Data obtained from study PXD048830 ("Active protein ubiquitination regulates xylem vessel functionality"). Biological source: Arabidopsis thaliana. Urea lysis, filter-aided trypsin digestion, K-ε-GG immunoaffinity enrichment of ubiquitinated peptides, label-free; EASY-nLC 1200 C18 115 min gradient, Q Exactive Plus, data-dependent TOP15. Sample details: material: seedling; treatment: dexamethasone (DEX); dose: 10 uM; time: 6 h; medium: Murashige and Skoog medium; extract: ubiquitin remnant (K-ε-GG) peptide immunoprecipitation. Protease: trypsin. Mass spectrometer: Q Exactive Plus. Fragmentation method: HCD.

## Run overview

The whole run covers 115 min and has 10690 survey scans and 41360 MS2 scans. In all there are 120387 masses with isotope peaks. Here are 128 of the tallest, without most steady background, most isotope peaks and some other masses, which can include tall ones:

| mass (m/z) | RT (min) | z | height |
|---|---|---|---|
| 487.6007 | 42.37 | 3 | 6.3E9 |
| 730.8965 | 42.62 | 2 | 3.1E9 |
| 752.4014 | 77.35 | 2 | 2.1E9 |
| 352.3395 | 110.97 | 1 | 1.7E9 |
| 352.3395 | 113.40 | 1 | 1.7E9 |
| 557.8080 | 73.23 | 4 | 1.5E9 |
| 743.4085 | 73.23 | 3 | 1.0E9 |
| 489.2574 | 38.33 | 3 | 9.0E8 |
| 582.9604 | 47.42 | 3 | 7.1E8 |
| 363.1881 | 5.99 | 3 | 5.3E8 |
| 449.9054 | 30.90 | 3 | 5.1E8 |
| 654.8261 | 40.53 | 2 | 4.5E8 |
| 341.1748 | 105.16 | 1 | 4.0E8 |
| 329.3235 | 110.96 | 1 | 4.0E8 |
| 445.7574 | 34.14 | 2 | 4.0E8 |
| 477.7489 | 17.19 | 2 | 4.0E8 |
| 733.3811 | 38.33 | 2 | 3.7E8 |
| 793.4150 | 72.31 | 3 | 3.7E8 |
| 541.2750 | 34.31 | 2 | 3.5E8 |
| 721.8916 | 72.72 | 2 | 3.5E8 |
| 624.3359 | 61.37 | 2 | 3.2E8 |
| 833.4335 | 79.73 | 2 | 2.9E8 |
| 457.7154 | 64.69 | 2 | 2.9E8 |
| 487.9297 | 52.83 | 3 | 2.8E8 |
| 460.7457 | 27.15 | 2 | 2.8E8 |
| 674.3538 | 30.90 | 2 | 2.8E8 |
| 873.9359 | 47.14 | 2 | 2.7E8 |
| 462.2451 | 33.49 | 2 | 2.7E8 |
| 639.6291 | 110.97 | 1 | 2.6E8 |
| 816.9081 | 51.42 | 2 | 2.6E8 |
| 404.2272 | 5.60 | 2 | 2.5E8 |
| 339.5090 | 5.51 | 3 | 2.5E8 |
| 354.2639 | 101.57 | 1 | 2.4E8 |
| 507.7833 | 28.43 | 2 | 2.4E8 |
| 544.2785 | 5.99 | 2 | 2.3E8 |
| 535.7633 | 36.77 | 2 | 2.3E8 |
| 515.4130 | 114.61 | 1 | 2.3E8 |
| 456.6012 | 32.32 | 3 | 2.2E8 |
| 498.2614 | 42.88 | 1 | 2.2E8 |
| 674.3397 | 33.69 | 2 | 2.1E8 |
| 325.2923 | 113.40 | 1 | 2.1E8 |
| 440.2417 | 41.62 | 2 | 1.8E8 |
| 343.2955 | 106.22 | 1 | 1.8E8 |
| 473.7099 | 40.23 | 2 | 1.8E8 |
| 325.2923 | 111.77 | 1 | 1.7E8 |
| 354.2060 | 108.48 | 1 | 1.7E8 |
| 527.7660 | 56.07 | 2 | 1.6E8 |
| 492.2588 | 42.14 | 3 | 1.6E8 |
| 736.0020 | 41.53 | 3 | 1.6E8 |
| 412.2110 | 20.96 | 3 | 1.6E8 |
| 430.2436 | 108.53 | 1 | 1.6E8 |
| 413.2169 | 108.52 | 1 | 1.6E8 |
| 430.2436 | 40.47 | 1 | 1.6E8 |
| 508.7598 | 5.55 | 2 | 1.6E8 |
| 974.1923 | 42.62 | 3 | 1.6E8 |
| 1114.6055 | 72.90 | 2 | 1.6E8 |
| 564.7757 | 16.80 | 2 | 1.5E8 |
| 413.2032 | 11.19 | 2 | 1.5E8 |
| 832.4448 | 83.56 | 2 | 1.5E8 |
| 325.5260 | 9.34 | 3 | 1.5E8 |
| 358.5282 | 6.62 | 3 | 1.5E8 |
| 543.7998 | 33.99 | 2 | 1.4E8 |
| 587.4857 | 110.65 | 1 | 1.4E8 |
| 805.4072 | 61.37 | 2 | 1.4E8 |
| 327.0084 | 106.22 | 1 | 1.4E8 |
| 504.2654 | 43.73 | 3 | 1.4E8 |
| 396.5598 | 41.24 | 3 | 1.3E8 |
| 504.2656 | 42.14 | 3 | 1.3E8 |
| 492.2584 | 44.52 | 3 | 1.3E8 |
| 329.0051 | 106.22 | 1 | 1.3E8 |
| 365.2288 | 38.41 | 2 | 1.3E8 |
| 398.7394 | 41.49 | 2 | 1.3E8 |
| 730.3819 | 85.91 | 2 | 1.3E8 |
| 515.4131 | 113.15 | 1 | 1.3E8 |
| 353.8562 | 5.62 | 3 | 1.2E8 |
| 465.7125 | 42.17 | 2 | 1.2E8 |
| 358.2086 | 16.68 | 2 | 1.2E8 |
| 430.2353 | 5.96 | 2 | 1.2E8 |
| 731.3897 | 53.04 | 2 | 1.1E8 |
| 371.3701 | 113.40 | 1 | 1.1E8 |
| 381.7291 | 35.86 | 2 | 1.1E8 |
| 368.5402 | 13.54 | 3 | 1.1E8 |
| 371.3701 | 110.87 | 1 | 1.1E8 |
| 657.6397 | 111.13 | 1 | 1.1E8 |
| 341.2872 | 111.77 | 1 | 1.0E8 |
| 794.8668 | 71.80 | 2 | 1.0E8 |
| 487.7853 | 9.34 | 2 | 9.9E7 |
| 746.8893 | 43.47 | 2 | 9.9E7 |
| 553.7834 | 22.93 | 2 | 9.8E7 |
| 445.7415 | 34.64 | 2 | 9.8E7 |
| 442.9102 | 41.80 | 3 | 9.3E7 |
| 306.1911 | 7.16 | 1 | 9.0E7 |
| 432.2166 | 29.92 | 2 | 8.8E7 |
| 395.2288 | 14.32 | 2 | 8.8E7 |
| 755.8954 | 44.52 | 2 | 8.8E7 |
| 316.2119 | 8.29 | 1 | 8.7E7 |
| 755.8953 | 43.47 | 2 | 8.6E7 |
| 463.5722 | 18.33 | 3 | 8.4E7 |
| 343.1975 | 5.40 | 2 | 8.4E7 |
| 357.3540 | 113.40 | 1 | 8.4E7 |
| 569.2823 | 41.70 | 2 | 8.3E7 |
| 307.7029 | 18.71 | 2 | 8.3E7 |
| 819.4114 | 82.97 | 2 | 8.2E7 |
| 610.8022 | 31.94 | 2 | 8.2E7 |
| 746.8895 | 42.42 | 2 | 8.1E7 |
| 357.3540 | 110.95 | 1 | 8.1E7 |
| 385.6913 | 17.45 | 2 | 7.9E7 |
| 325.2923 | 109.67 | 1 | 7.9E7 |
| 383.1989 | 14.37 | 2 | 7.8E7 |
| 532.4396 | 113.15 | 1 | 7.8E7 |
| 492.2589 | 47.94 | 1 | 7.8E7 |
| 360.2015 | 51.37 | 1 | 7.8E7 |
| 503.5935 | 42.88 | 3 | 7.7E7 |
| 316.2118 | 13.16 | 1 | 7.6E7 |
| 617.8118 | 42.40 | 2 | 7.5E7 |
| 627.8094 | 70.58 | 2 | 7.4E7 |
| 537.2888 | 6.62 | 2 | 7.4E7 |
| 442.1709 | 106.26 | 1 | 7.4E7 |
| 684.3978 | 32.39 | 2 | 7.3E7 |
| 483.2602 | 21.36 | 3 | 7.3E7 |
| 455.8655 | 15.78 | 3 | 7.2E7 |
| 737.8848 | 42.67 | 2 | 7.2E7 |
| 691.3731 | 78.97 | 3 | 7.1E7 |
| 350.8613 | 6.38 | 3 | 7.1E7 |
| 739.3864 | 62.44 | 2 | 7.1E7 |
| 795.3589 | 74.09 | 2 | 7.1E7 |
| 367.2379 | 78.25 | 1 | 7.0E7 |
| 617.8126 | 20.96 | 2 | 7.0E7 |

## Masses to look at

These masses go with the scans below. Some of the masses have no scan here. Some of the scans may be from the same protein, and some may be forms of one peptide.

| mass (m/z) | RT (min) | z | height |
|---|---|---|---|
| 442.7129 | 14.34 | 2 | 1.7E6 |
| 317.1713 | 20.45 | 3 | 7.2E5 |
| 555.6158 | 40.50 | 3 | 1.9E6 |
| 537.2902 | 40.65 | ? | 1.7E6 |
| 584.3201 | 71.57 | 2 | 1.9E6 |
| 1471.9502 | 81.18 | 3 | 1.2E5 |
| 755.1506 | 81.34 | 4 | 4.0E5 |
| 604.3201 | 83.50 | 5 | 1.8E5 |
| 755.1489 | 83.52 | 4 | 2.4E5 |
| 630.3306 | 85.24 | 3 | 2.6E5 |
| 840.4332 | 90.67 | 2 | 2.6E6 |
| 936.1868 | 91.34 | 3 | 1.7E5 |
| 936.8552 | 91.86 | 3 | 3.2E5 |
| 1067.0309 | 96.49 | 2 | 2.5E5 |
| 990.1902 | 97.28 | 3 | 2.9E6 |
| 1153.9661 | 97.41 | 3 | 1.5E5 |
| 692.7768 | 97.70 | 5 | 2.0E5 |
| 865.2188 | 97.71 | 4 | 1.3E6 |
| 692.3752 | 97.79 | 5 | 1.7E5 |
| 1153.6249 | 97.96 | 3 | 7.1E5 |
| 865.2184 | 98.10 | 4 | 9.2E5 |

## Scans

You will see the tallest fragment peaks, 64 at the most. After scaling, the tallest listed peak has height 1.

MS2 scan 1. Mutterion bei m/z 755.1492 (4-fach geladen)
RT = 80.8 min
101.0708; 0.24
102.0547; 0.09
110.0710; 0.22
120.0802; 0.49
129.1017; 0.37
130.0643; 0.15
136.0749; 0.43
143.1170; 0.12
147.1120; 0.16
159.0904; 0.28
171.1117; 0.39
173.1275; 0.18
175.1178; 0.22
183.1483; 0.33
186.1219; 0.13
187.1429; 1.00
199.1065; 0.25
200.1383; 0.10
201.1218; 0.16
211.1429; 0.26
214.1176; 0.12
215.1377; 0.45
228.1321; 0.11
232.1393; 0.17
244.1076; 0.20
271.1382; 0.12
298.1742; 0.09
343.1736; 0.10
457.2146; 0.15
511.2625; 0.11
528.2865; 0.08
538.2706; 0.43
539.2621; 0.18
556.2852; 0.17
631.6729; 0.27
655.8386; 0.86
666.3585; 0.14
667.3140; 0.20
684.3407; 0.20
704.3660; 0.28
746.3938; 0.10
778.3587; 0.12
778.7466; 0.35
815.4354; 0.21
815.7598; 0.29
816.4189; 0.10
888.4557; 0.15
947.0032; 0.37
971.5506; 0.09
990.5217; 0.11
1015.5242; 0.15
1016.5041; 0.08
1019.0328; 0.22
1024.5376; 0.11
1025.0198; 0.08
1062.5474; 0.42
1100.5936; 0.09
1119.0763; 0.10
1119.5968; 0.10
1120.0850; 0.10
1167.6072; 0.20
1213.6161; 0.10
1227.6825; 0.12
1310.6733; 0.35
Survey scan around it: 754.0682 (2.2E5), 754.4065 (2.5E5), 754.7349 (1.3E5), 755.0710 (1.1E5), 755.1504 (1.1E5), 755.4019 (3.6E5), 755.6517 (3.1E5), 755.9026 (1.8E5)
Sequence: WGVNVQPLSGSPANFHVYTALLKPHER
Confidence: very strong, 99%
Source protein: Serine hydroxymethyltransferase 1, mitochondrial (SHM1, Q9SZJ5)
Peak labels: y1 175.1178, y4 538.2706, y5 666.3585, y10 1227.6825, y16(2+) 947.0032, y16(3+) 631.6729, y17(2+) 990.5217, y18(2+) 1019.0328, y19(2+) 1062.5474, y20(2+) 1119.0763, y20(3+) 746.3938, y21(2+) 1167.6072, y21(3+) 778.7466, b2 244.1076, b3 343.1736, b4 457.2146, b5 556.2852, b6 684.3407, b5-NH3 539.2621, b6-NH3 667.3140, a5 528.2865, int(LS-CO) 173.1275, int(PL-CO) 183.1483, int(VN-CO) 186.1219, int(VQ-CO) 200.1383, int(LS) 201.1218, int(PL) 211.1429, int(VN) 214.1176, int(VQ) 228.1321, int(GVN) 271.1382, int(PLS) 298.1742, immonium Q 101.0708, immonium E 102.0547, immonium H 110.0710, immonium F 120.0802, immonium Y 136.0749, immonium W 159.0904

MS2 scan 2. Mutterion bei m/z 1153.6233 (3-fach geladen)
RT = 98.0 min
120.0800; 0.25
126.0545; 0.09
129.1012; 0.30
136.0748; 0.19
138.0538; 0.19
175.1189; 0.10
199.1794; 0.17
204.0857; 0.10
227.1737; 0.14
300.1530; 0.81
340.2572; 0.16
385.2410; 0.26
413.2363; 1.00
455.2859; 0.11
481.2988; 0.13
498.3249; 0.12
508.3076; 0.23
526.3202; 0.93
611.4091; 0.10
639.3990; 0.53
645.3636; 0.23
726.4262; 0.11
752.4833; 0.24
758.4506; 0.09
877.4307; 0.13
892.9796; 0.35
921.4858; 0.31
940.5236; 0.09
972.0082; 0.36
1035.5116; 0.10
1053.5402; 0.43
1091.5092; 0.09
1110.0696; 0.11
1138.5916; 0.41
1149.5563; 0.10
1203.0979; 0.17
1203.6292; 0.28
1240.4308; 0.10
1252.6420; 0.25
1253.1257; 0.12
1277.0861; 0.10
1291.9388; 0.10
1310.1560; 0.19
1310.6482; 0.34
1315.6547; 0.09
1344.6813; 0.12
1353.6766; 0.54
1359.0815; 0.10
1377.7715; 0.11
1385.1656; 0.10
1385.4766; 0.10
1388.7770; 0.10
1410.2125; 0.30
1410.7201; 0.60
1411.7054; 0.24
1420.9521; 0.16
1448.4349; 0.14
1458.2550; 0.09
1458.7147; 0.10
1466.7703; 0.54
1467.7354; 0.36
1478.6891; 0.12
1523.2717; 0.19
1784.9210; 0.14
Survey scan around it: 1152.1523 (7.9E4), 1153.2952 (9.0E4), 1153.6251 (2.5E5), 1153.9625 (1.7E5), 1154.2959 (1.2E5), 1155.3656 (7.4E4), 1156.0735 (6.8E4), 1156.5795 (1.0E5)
Sequence: ADLLILLSDVEGLYTGPPSDSTSK[GG]LIHTFIK selected as M+1
Confidence: very strong, 99%
Source protein: Delta-1-pyrroline-5-carboxylate synthase B (P5CSB, P54888)
Peak labels: y4 508.3076, y5 645.3636, y6 758.4506, y11 1388.7770, y15 1784.9210, y15(2+) 892.9796, y16(2+) 921.4858, y17(2+) 972.0082, y18(2+) 1053.5402, y19(2+) 1110.0696, y20(2+) 1138.5916, y21(2+) 1203.0979, y22(2+) 1252.6420, y23(2+) 1310.1560, y24(2+) 1353.6766, y25(2+) 1410.2125, y26(2+) 1466.7703, b3 300.1530, b4 413.2363, b5 526.3202, b6 639.3990, b7 752.4833, y1-H2O 129.1012, y24-H2O(2+) 1344.6813, y26-NH3(2+) 1458.2550, a4 385.2410, a5 498.3249, a6 611.4091, int(LL-CO) 199.1794, int(LL) 227.1737, int(LLI) 340.2572, int(DLLI) 455.2859, immonium F 120.0800, immonium Y 136.0748, y23(2+) iso1 1310.6482, y25(2+) iso1 1410.7201

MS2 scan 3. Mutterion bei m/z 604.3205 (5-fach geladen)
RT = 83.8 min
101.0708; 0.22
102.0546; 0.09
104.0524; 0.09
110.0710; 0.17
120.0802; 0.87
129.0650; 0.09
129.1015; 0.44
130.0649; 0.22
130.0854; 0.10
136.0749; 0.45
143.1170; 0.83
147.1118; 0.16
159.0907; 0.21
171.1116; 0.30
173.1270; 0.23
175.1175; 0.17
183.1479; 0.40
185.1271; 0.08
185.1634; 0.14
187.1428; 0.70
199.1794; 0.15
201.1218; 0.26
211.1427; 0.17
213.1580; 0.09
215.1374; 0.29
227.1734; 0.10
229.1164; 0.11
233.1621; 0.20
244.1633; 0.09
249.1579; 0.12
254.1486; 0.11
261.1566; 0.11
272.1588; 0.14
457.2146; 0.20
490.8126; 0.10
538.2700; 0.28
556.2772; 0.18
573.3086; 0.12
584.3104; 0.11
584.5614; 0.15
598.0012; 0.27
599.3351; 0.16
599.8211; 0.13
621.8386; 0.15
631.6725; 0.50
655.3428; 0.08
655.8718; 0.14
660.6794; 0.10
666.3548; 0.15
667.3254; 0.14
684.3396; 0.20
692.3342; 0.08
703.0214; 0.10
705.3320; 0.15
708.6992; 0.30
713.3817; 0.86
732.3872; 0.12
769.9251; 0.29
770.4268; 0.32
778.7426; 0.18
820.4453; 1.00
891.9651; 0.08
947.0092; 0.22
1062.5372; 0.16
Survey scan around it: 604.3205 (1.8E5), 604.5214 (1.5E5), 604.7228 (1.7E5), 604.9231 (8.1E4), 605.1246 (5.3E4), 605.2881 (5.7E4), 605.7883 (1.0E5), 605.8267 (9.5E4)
The same neutral mass as scan 1, at another charge, but 3 min later. The peaks in common include that scan's b6, y1, y4, y5, y16(2+), y16(3+), y19(2+) and y21(3+).
Sequence: WGVNVQPLSGSPANFHVYTALLKPHER
Confidence: strong, 90%
Source protein: Serine hydroxymethyltransferase 1, mitochondrial (SHM1, Q9SZJ5)
Peak labels: y1 175.1175, y4 538.2700, y5 666.3548, y16(2+) 947.0092, y16(3+) 631.6725, y17(3+) 660.6794, y19(2+) 1062.5372, y19(3+) 708.6992, y21(3+) 778.7426, b4 457.2146, b5 556.2772, b6 684.3396, immonium Q 101.0708, immonium E 102.0546, immonium H 110.0710, immonium F 120.0802, immonium Y 136.0749, immonium W 159.0907

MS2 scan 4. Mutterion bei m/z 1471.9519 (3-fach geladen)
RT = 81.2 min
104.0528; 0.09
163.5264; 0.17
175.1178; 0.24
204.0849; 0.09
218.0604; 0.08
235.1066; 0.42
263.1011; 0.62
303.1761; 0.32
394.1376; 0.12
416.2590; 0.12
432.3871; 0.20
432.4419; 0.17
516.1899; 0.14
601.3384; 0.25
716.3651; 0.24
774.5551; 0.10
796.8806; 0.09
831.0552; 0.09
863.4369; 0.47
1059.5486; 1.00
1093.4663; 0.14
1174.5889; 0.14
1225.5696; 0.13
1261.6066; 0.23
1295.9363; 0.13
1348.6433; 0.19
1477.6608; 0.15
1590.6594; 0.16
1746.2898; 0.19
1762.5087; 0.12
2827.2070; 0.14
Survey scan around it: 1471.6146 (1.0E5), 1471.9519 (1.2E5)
Sequence: DFMPSDTDFSTK[GG]GEETQEMQEEEEESSDPVFDNAIQR selected as M+2
Confidence: strong, 85%
Source protein: Protein transport protein SEC31 homolog B (SEC31B, Q8L611)
Peak labels: y1 175.1178, y2 303.1761, y3 416.2590, y5 601.3384, y6 716.3651, y7 863.4369, y9 1059.5486, y10 1174.5889, y11 1261.6066, y12 1348.6433, b2 263.1011, b3 394.1376, a2 235.1066, int(QEEE) 516.1899, immonium M 104.0528

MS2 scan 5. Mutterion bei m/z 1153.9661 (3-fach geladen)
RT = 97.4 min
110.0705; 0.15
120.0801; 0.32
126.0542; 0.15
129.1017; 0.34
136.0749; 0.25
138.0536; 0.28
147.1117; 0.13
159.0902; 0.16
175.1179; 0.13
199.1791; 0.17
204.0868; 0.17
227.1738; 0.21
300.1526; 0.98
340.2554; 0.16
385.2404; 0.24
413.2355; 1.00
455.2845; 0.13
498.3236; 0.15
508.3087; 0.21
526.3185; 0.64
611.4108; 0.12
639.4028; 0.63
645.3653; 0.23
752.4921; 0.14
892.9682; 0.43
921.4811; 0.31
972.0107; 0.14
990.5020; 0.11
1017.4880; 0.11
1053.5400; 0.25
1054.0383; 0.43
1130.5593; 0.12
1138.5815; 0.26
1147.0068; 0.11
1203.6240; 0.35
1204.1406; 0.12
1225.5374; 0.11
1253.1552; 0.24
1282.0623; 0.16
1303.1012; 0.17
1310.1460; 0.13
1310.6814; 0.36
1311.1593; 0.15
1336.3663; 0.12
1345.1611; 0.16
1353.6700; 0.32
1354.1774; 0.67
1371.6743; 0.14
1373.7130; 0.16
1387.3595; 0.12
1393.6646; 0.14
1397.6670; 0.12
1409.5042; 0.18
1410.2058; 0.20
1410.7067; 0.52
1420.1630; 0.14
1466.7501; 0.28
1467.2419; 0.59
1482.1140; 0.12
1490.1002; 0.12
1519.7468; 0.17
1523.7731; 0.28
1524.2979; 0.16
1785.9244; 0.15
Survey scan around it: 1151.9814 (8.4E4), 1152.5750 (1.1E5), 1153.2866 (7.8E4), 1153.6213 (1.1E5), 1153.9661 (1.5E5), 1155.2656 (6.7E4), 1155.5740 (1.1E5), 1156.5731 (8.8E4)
Sequence: ADLLILLSDVEGLYTGPPSDSTSK[GG]LIHTFIK selected as M+2
Confidence: strong, 90%
Source protein: Delta-1-pyrroline-5-carboxylate synthase B (P5CSB, P54888)
Peak labels: y1 147.1117, y4 508.3087, y5 645.3653, y15(2+) 892.9682, y16(2+) 921.4811, y17(2+) 972.0107, y18(2+) 1053.5400, y20(2+) 1138.5815, y23(2+) 1310.1460, y24(2+) 1353.6700, y25(2+) 1410.2058, y26(2+) 1466.7501, b3 300.1526, b4 413.2355, b5 526.3185, b6 639.4028, b7 752.4921, y1-H2O 129.1017, y24-NH3(2+) 1345.1611, b27-NH3(2+) 1467.2419, a4 385.2404, a5 498.3236, a6 611.4108, int(LL-CO) 199.1791, int(LL) 227.1738, int(LLI) 340.2554, int(DLLI) 455.2845, immonium H 110.0705, immonium F 120.0801, immonium Y 136.0749, y18(2+) iso1 1054.0383, y24(2+) iso1 1354.1774, y25(2+) iso1 1410.7067

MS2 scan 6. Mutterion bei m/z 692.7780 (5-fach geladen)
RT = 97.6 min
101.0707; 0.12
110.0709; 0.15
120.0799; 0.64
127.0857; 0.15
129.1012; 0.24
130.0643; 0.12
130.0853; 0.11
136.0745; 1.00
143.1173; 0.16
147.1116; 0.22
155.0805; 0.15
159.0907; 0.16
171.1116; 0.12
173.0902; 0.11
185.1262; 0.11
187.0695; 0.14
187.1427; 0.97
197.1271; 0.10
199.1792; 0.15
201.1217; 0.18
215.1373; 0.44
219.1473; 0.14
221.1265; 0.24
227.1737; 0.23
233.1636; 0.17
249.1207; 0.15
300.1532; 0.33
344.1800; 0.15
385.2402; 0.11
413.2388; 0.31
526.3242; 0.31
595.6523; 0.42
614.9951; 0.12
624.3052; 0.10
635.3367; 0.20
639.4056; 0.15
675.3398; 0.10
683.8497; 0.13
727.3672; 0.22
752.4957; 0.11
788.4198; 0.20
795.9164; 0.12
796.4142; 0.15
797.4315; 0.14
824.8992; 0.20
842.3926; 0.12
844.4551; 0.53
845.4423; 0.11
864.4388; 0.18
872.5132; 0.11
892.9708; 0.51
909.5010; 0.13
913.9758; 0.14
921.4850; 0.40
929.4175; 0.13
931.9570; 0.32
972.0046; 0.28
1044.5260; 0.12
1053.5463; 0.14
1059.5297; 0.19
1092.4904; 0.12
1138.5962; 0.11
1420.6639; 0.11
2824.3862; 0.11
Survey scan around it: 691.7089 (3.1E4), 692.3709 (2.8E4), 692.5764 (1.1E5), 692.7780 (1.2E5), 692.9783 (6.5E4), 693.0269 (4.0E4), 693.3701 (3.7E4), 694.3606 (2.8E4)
Sequence: ADLLILLSDVEGLYTGPPSDSTSK[GG]LIHTFIK selected as M+2
Confidence: strong, 90%
Source protein: Delta-1-pyrroline-5-carboxylate synthase B (P5CSB, P54888)
Peak labels: y1 147.1116, y13(2+) 795.9164, y14(2+) 844.4551, y15(2+) 892.9708, y15(3+) 595.6523, y16(2+) 921.4850, y17(2+) 972.0046, y18(2+) 1053.5463, y20(2+) 1138.5962, b2 187.0695, b3 300.1532, b4 413.2388, b5 526.3242, b6 639.4056, b7 752.4957, y1-H2O 129.1012, y1-NH3 130.0853, y18-H2O(2+) 1044.5260, a4 385.2402, int(GP-CO) 127.0857, int(GL-CO) 143.1173, int(GP) 155.0805, int(GL) 171.1116, int(LL-CO) 199.1792, int(LS) 201.1217, int(TF-CO) 221.1265, int(LL) 227.1737, int(TF) 249.1207, immonium H 110.0709, immonium F 120.0799, immonium Y 136.0745, y13(2+) iso1 796.4142

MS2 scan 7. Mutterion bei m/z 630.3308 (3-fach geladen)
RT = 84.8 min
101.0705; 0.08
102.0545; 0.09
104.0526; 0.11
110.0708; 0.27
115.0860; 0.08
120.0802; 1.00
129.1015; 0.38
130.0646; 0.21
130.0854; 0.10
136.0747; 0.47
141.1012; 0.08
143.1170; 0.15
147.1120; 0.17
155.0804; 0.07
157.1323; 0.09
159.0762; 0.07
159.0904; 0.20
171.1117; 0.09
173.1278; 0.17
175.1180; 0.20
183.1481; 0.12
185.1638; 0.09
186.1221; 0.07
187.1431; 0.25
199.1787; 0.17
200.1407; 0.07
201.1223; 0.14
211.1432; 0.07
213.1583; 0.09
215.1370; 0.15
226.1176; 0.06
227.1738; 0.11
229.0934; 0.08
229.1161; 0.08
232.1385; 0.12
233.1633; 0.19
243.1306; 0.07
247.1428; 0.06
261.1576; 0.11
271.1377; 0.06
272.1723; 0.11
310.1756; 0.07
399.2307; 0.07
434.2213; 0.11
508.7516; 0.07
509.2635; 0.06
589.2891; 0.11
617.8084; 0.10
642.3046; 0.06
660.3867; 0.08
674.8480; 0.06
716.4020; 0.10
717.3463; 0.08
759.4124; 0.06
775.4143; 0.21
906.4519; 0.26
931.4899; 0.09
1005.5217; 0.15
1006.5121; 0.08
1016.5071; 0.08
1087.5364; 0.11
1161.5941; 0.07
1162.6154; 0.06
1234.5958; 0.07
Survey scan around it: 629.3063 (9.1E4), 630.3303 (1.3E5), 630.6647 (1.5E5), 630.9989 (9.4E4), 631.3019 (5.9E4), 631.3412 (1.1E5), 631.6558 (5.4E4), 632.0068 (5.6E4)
Sequence: NNGSIK[GG]GVVMDLLTGEK
Confidence: strong, 90%
Source protein: Protein NBR1 homolog (NBR1, Q9SB64)
Peak labels: y1 147.1120, y4 434.2213, y6 660.3867, y7 775.4143, y8 906.4519, y9 1005.5217, b2 229.0934, y1-H2O 129.1015, y1-NH3 130.0854, y2-NH3(2+) 130.0646, immonium E 102.0545, immonium M 104.0526

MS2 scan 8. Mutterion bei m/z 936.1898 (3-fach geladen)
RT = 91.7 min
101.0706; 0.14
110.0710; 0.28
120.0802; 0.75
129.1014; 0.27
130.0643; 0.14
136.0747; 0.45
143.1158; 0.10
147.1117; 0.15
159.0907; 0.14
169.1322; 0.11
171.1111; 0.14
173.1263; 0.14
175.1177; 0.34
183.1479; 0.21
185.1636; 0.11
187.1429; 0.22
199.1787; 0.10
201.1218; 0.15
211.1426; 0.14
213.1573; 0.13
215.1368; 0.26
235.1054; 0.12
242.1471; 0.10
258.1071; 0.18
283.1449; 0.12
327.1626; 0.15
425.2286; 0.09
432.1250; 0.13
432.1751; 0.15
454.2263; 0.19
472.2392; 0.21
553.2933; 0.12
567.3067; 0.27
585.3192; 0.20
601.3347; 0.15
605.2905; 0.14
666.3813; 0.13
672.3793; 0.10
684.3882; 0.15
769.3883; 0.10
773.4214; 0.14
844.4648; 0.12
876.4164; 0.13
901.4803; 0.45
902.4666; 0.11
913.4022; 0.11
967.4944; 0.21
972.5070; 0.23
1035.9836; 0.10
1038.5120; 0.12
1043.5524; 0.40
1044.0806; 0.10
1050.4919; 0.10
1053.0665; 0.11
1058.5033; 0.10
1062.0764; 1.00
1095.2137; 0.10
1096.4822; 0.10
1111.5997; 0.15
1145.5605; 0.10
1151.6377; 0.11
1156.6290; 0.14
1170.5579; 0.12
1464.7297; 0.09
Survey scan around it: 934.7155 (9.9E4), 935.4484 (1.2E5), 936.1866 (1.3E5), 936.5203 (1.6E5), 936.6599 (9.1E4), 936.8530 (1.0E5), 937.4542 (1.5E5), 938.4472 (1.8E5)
Sequence: AADLTLVPSAAIGK[GG]DLIAAGATAANQLR
Confidence: strong, 90%
Source protein: Sulfoquinovosyl transferase SQD2 (SQD2, Q8S4F6)
Peak labels: y1 175.1177, y5 601.3347, y6 672.3793, y7 773.4214, y8 844.4648, y9 901.4803, y10 972.5070, y11 1043.5524, y12 1156.6290, y21(2+) 1062.0764, y22(2+) 1111.5997, b3 258.1071, b5 472.2392, b6 585.3192, b7 684.3882, y21-H2O(2+) 1053.0665, b5-H2O 454.2263, b6-H2O 567.3067, b7-H2O 666.3813, int(AIG) 242.1471, int(PSAA) 327.1626, immonium Q 101.0706

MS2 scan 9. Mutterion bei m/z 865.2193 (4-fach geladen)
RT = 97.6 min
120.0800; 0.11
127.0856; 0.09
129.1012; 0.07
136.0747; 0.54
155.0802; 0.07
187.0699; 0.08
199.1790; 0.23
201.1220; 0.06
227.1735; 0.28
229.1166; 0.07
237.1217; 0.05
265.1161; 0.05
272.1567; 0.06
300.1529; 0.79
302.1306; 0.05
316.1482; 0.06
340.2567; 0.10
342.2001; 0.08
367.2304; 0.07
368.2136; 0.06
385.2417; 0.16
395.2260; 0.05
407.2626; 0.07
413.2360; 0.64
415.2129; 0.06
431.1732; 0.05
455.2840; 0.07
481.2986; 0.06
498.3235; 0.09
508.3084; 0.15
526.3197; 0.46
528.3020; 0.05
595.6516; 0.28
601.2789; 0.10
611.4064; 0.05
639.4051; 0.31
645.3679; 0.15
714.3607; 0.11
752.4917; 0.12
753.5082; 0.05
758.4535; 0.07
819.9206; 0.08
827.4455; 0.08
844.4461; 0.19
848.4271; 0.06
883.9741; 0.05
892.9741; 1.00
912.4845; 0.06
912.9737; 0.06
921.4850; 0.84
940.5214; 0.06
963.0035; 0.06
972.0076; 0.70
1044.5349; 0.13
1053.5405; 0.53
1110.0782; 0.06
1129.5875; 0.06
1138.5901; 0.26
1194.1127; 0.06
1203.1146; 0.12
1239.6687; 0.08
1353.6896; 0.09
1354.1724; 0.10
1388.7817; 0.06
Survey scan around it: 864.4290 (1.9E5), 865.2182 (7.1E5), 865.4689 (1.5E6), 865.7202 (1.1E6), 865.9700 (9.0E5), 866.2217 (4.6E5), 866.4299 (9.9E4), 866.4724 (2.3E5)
Sequence: ADLLILLSDVEGLYTGPPSDSTSK[GG]LIHTFIK
Confidence: very strong, 99%
Source protein: Delta-1-pyrroline-5-carboxylate synthase B (P5CSB, P54888)
Peak labels: y3 407.2626, y4 508.3084, y5 645.3679, y6 758.4535, y11 1388.7817, y14(2+) 844.4461, y15(2+) 892.9741, y15(3+) 595.6516, y16(2+) 921.4850, y17(2+) 972.0076, y18(2+) 1053.5405, y19(2+) 1110.0782, y20(2+) 1138.5901, y21(2+) 1203.1146, b2 187.0699, b3 300.1529, b4 413.2360, b5 526.3197, b6 639.4051, b7 752.4917, b12 1239.6687, y1-H2O 129.1012, y15-H2O(2+) 883.9741, y16-H2O(2+) 912.4845, y16-NH3(2+) 912.9737, y17-H2O(2+) 963.0035, y18-H2O(2+) 1044.5349, y21-H2O(2+) 1194.1127, b4-H2O 395.2260, a3 272.1567, a4 385.2417, a5 498.3235, a6 611.4064, int(GP-CO) 127.0856, int(GP) 155.0802, int(LL-CO) 199.1790, int(LS) 201.1220, int(LL) 227.1735, int(DL) 229.1166, int(YT-CO) 237.1217, int(YT) 265.1161, int(SDV) 302.1306, int(LSD) 316.1482, int(LLI) 340.2567, int(DLL) 342.2001, int(LSDV) 415.2129, int(SDVE) 431.1732, int(DLLI) 455.2840, immonium F 120.0800, immonium Y 136.0747

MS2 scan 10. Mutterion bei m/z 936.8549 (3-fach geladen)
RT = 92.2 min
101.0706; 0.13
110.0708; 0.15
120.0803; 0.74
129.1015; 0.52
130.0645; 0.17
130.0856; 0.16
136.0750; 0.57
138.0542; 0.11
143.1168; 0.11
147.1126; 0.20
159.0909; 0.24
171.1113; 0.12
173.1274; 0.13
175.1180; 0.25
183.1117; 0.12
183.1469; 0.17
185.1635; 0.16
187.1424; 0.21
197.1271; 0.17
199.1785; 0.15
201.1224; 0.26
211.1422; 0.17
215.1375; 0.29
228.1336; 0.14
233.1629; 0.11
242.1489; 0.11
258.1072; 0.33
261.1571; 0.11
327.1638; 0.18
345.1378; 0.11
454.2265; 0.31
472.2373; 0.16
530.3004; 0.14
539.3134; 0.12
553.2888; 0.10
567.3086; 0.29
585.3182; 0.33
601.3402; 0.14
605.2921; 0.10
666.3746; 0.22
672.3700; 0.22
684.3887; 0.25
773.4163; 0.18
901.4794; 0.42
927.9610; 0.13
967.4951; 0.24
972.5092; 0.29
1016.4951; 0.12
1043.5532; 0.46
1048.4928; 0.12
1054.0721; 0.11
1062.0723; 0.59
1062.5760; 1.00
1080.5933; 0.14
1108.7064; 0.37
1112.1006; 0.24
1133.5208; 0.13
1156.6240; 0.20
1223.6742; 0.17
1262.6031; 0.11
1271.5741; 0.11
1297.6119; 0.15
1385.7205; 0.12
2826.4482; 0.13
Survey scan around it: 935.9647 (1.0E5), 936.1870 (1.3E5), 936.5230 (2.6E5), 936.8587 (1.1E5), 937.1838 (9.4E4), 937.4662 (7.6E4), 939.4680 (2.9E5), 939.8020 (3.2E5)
Sequence: AADLTLVPSAAIGK[GG]DLIAAGATAANQLR selected as M+2
Confidence: strong, 90%
Source protein: Sulfoquinovosyl transferase SQD2 (SQD2, Q8S4F6)
Peak labels: y1 175.1180, y4 530.3004, y5 601.3402, y6 672.3700, y7 773.4163, y9 901.4794, y10 972.5092, y11 1043.5532, y12 1156.6240, y21(2+) 1062.0723, b3 258.1072, b5 472.2373, b6 585.3182, b7 684.3887, b5-H2O 454.2265, b6-H2O 567.3086, b7-H2O 666.3746, int(AIG) 242.1489, int(PSAA) 327.1638, immonium Q 101.0706, y21(2+) iso1 1062.5760

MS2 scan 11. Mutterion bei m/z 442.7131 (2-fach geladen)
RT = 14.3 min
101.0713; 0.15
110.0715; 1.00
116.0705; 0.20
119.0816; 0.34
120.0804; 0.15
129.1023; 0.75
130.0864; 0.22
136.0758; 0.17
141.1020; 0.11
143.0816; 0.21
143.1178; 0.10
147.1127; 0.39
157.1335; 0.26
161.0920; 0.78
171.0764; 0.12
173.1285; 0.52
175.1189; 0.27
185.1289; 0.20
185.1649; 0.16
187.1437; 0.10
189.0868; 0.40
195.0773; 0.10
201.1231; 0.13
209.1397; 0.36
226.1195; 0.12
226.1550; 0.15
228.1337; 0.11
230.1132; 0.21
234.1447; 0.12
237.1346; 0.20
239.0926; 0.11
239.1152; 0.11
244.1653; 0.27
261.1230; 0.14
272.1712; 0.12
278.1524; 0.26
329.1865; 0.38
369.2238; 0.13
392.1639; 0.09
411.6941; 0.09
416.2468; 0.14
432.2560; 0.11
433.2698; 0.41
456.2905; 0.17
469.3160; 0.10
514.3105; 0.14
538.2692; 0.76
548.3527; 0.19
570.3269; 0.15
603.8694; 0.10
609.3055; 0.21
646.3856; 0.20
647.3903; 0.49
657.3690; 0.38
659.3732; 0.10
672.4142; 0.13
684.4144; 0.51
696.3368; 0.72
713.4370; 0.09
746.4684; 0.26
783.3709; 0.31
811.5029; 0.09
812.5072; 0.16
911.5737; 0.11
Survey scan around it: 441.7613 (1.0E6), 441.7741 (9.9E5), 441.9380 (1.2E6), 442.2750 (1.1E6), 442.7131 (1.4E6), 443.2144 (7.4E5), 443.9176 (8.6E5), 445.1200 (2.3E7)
Sequence: TSSAPYMK
Confidence: very strong, 99%
Source protein: Protein transport protein SEC31 homolog B (SEC31B, Q8L611)
Peak labels: y1 147.1127, y2 278.1524, y4 538.2692, y5 609.3055, y6 696.3368, y7 783.3709, b2 189.0868, y1-H2O 129.1023, y1-NH3 130.0864, y2-NH3 261.1230, b2-H2O 171.0764, a2 161.0920, int(PYM) 392.1639, immonium Y 136.0758

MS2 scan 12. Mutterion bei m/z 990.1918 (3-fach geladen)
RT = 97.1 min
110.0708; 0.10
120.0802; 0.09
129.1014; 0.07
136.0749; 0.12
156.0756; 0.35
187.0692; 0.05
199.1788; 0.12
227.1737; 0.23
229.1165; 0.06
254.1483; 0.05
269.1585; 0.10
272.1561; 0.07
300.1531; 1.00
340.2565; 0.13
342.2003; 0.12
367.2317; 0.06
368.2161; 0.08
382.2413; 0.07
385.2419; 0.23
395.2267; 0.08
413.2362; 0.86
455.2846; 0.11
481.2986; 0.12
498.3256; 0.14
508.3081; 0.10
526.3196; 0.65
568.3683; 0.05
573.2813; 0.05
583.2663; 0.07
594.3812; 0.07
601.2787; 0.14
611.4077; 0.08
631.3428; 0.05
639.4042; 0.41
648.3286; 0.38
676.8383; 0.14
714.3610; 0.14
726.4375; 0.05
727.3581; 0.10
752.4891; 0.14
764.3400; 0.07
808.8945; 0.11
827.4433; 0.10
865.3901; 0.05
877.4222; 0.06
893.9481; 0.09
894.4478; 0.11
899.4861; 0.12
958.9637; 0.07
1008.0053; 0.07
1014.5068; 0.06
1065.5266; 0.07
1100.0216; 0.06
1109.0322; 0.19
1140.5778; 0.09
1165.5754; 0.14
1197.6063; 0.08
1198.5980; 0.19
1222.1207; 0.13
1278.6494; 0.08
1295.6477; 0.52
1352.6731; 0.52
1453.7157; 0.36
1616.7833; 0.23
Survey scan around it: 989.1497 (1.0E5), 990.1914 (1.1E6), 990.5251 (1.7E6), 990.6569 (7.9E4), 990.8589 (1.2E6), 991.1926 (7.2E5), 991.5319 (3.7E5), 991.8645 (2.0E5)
Relative to scan 9, the neutral mass is about 489.29 Da lighter. The peaks in common include that scan's b2, b3, b4, b5, b6 and b7. Shifted by that mass, divided by the ion's charge: that scan's y5 to 156.0756 (y1 here), y6 to 269.1585 (y2 here), y11 to 899.4861 (y7 here), y15(2+) to 648.3286 (y11(2+) here), y16(2+) to 676.8383 (y12(2+) here).
Sequence: ADLLILLSDVEGLYTGPPSDSTSK[GG]LIH
Confidence: very strong, 99%
Source protein: Delta-1-pyrroline-5-carboxylate synthase B (P5CSB, P54888)
Peak labels: y1 156.0756, y2 269.1585, y3 382.2413, y7 899.4861, y8 1014.5068, y10 1198.5980, y11 1295.6477, y11(2+) 648.3286, y12 1352.6731, y12(2+) 676.8383, y13 1453.7157, y13(2+) 727.3581, y14 1616.7833, y14(2+) 808.8945, y16(2+) 893.9481, y18(2+) 1008.0053, y19(2+) 1065.5266, y20(2+) 1109.0322, y21(2+) 1165.5754, y22(2+) 1222.1207, y23(2+) 1278.6494, b2 187.0692, b3 300.1531, b4 413.2362, b5 526.3196, b6 639.4042, b7 752.4891, y20-H2O(2+) 1100.0216, b4-H2O 395.2267, b5-H2O 508.3081, a3 272.1561, a4 385.2419, a5 498.3256, a6 611.4077, int(LL-CO) 199.1788, int(LL) 227.1737, int(DL) 229.1165, int(LLI) 340.2565, int(DLL) 342.2003, int(DLLI) 455.2846, immonium H 110.0708, immonium Y 136.0749, y16(2+) iso1 894.4478

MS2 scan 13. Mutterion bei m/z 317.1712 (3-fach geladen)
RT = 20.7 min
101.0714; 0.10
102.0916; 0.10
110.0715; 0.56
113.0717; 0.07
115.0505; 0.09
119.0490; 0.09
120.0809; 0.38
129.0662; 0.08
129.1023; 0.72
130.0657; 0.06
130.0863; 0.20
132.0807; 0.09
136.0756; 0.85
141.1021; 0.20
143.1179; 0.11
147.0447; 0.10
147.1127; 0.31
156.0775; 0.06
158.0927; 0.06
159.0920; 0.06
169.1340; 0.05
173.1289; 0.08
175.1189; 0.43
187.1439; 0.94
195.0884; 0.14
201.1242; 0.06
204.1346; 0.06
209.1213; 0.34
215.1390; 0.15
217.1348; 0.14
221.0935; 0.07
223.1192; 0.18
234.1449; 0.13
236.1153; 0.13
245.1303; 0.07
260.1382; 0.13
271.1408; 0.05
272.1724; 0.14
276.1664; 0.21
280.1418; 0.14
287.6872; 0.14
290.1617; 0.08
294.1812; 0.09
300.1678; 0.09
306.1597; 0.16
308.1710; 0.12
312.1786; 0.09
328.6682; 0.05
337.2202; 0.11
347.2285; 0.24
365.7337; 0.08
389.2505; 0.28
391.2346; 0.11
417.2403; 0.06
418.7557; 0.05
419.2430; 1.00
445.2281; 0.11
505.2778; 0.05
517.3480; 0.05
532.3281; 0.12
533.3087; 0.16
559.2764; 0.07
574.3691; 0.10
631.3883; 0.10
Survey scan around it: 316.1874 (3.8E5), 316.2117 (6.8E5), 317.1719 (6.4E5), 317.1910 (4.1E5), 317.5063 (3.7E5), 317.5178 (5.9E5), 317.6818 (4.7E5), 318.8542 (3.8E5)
Sequence: HGLHNPFK
Confidence: very strong, 99%
Source protein: Delta-1-pyrroline-5-carboxylate dehydrogenase 12A1, mitochondrial (ALDH12A1, Q8VZC3)
Peak labels: y1 147.1127, y2 294.1812, y3 391.2346, y4 505.2778, b2 195.0884, b3 308.1710, b4 445.2281, b4(2+) 223.1192, b5 559.2764, b5(2+) 280.1418, b6(2+) 328.6682, y1-H2O 129.1023, y1-NH3 130.0863, b3-H2O 290.1617, immonium H 110.0715, immonium F 120.0809

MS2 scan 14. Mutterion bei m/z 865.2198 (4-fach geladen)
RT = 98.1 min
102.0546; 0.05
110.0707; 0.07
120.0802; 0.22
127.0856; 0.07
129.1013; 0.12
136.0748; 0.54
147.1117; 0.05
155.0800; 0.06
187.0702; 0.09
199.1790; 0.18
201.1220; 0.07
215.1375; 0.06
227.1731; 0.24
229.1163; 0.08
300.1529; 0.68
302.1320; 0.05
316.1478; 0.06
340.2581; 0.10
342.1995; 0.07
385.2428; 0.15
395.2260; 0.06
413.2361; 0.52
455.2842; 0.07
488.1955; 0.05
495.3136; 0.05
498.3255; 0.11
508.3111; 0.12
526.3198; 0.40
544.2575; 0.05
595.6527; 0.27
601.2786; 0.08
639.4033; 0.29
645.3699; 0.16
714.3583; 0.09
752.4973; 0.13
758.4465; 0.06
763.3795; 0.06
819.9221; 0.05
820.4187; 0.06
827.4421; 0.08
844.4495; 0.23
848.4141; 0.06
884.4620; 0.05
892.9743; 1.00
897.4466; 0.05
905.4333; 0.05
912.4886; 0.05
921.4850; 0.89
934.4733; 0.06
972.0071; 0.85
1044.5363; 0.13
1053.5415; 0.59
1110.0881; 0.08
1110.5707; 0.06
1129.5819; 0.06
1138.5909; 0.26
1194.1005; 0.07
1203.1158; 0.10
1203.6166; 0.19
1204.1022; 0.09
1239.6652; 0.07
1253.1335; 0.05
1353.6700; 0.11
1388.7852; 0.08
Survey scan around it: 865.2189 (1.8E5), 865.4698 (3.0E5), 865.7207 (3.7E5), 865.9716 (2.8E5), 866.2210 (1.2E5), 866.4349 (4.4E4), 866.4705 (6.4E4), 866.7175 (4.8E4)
Same precursor as scan 9. Recurring here: scan 9's y15(2+), y15(3+), y16(2+), y17(2+), y18(2+), y19(2+), y20(2+) and y21(2+).
Sequence: ADLLILLSDVEGLYTGPPSDSTSK[GG]LIHTFIK
Confidence: very strong, 99%
Source protein: Delta-1-pyrroline-5-carboxylate synthase B (P5CSB, P54888)
Peak labels: y1 147.1117, y4 508.3111, y5 645.3699, y6 758.4465, y11 1388.7852, y14(2+) 844.4495, y15(2+) 892.9743, y15(3+) 595.6527, y16(2+) 921.4850, y17(2+) 972.0071, y18(2+) 1053.5415, y19(2+) 1110.0881, y20(2+) 1138.5909, y21(2+) 1203.1158, y24(2+) 1353.6700, b2 187.0702, b3 300.1529, b4 413.2361, b5 526.3198, b6 639.4033, b12 1239.6652, y1-H2O 129.1013, y15-NH3(2+) 884.4620, y16-H2O(2+) 912.4886, y18-H2O(2+) 1044.5363, y20-H2O(2+) 1129.5819, y21-H2O(2+) 1194.1005, b4-H2O 395.2260, a4 385.2428, a5 498.3255, int(GP-CO) 127.0856, int(GP) 155.0800, int(LL-CO) 199.1790, int(LS) 201.1220, int(LL) 227.1731, int(DL) 229.1163, int(SDV) 302.1320, int(LSD) 316.1478, int(LLI) 340.2581, int(DLL) 342.1995, int(DLLI) 455.2842, int(PSDST) 488.1955, immonium E 102.0546, immonium H 110.0707, immonium F 120.0802, immonium Y 136.0748, y21(2+) iso1 1203.6166

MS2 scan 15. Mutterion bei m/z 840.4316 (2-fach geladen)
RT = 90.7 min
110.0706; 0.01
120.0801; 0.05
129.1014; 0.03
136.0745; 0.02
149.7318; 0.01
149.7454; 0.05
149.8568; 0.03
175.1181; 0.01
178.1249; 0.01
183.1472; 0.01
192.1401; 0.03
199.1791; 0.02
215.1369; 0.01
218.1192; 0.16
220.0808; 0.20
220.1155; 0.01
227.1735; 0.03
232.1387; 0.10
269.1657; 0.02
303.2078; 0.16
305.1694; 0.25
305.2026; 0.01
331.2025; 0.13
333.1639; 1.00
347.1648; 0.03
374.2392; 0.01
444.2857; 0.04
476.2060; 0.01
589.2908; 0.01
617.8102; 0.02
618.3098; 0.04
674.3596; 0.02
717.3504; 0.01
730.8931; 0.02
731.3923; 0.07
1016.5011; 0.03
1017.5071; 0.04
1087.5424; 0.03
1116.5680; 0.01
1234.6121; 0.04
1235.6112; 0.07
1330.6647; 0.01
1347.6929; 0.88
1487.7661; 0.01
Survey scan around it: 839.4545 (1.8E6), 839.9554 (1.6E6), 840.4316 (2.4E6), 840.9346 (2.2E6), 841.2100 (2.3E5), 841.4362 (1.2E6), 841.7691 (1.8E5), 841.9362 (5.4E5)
Sequence: no reliable match

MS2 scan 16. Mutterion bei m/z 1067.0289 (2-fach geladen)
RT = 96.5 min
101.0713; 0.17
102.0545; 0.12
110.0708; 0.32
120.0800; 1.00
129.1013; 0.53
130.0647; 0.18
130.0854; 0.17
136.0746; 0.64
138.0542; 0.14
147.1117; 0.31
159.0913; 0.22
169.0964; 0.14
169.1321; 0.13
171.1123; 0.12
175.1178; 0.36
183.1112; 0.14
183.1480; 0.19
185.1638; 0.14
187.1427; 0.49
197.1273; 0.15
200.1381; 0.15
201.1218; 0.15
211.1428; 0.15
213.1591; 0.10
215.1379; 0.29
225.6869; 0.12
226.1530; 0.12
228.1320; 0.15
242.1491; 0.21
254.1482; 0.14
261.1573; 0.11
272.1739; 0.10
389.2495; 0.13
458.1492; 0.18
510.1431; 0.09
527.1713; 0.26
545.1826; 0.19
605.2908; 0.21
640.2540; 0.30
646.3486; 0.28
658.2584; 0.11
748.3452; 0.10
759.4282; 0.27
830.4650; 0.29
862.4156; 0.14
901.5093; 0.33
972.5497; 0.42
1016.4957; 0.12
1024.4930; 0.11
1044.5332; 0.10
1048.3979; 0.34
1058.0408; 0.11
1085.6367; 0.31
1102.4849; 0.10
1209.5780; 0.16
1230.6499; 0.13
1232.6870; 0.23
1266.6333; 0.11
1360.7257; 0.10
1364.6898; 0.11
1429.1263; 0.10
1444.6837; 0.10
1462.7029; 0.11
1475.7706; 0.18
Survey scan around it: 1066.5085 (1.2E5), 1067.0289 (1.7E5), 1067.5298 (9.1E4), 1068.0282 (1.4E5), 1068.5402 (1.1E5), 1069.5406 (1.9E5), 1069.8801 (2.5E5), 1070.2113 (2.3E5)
Sequence: [Acetyl]-ADNDSLDQFLAAAIDAAK[GG]K
Confidence: very strong, 98%
Source protein: Inositol-phosphate phosphatase (VTC4, Q9M8S8)
Peak labels: y1 147.1117, y2 389.2495, y5 646.3486, y6 759.4282, y7 830.4650, y8 901.5093, y9 972.5497, y10 1085.6367, y11 1232.6870, y12 1360.7257, y13 1475.7706, b4 458.1492, b5 545.1826, b6 658.2584, b9 1048.3979, y1-H2O 129.1013, y1-NH3 130.0854, b5-H2O 527.1713, b6-H2O 640.2540, p-H2O(2+) 1058.0408, immonium Q 101.0713, immonium F 120.0800

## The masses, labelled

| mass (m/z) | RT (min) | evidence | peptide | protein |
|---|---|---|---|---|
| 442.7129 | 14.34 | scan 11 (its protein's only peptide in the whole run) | TSSAPYMK | SEC31B (rests on one peptide) |
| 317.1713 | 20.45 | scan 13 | HGLHNPFK | ALDH12A1 |
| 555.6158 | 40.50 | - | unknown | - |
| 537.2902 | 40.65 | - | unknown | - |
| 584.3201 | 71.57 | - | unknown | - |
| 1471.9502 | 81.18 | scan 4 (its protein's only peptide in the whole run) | DFMPSDTDFSTK[GG]GEETQEMQEEEEESSDPVFDNAIQR selected as M+2 | SEC31B (rests on one peptide) |
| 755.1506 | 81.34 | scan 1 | WGVNVQPLSGSPANFHVYTALLKPHER | SHM1 |
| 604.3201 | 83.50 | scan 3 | WGVNVQPLSGSPANFHVYTALLKPHER | SHM1 |
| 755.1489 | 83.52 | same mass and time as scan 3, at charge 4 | WGVNVQPLSGSPANFHVYTALLKPHER | SHM1 |
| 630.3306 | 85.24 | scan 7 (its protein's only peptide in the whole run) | NNGSIK[GG]GVVMDLLTGEK | NBR1 (rests on one peptide) |
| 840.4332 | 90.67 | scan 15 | unknown | - |
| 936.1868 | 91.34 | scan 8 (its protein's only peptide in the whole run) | AADLTLVPSAAIGK[GG]DLIAAGATAANQLR | SQD2 (rests on one peptide) |
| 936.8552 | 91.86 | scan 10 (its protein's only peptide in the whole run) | AADLTLVPSAAIGK[GG]DLIAAGATAANQLR selected as M+2 | SQD2 (rests on one peptide) |
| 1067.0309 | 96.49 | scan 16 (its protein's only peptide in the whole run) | [Acetyl]-ADNDSLDQFLAAAIDAAK[GG]K | VTC4 (rests on one peptide) |
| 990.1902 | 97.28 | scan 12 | ADLLILLSDVEGLYTGPPSDSTSK[GG]LIH | P5CSB |
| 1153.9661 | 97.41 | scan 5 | ADLLILLSDVEGLYTGPPSDSTSK[GG]LIHTFIK selected as M+2 | P5CSB |
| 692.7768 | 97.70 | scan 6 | ADLLILLSDVEGLYTGPPSDSTSK[GG]LIHTFIK selected as M+2 | P5CSB |
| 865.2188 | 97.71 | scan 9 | ADLLILLSDVEGLYTGPPSDSTSK[GG]LIHTFIK | P5CSB |
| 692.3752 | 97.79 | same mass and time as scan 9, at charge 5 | ADLLILLSDVEGLYTGPPSDSTSK[GG]LIHTFIK | P5CSB |
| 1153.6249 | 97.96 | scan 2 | ADLLILLSDVEGLYTGPPSDSTSK[GG]LIHTFIK selected as M+1 | P5CSB |
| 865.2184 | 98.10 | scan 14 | ADLLILLSDVEGLYTGPPSDSTSK[GG]LIHTFIK | P5CSB |

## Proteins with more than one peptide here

- Scans 2, 5, 6, 9, 12 and 14: 2 peptides of Delta-1-pyrroline-5-carboxylate synthase B (P5CSB, P54888). These scans cover residues 189-219 of its 726 residues.
- Scans 4 and 11: 2 peptides of Protein transport protein SEC31 homolog B (SEC31B, Q8L611). These scans cover residues 534-570 and 615-622 of its 1104 residues.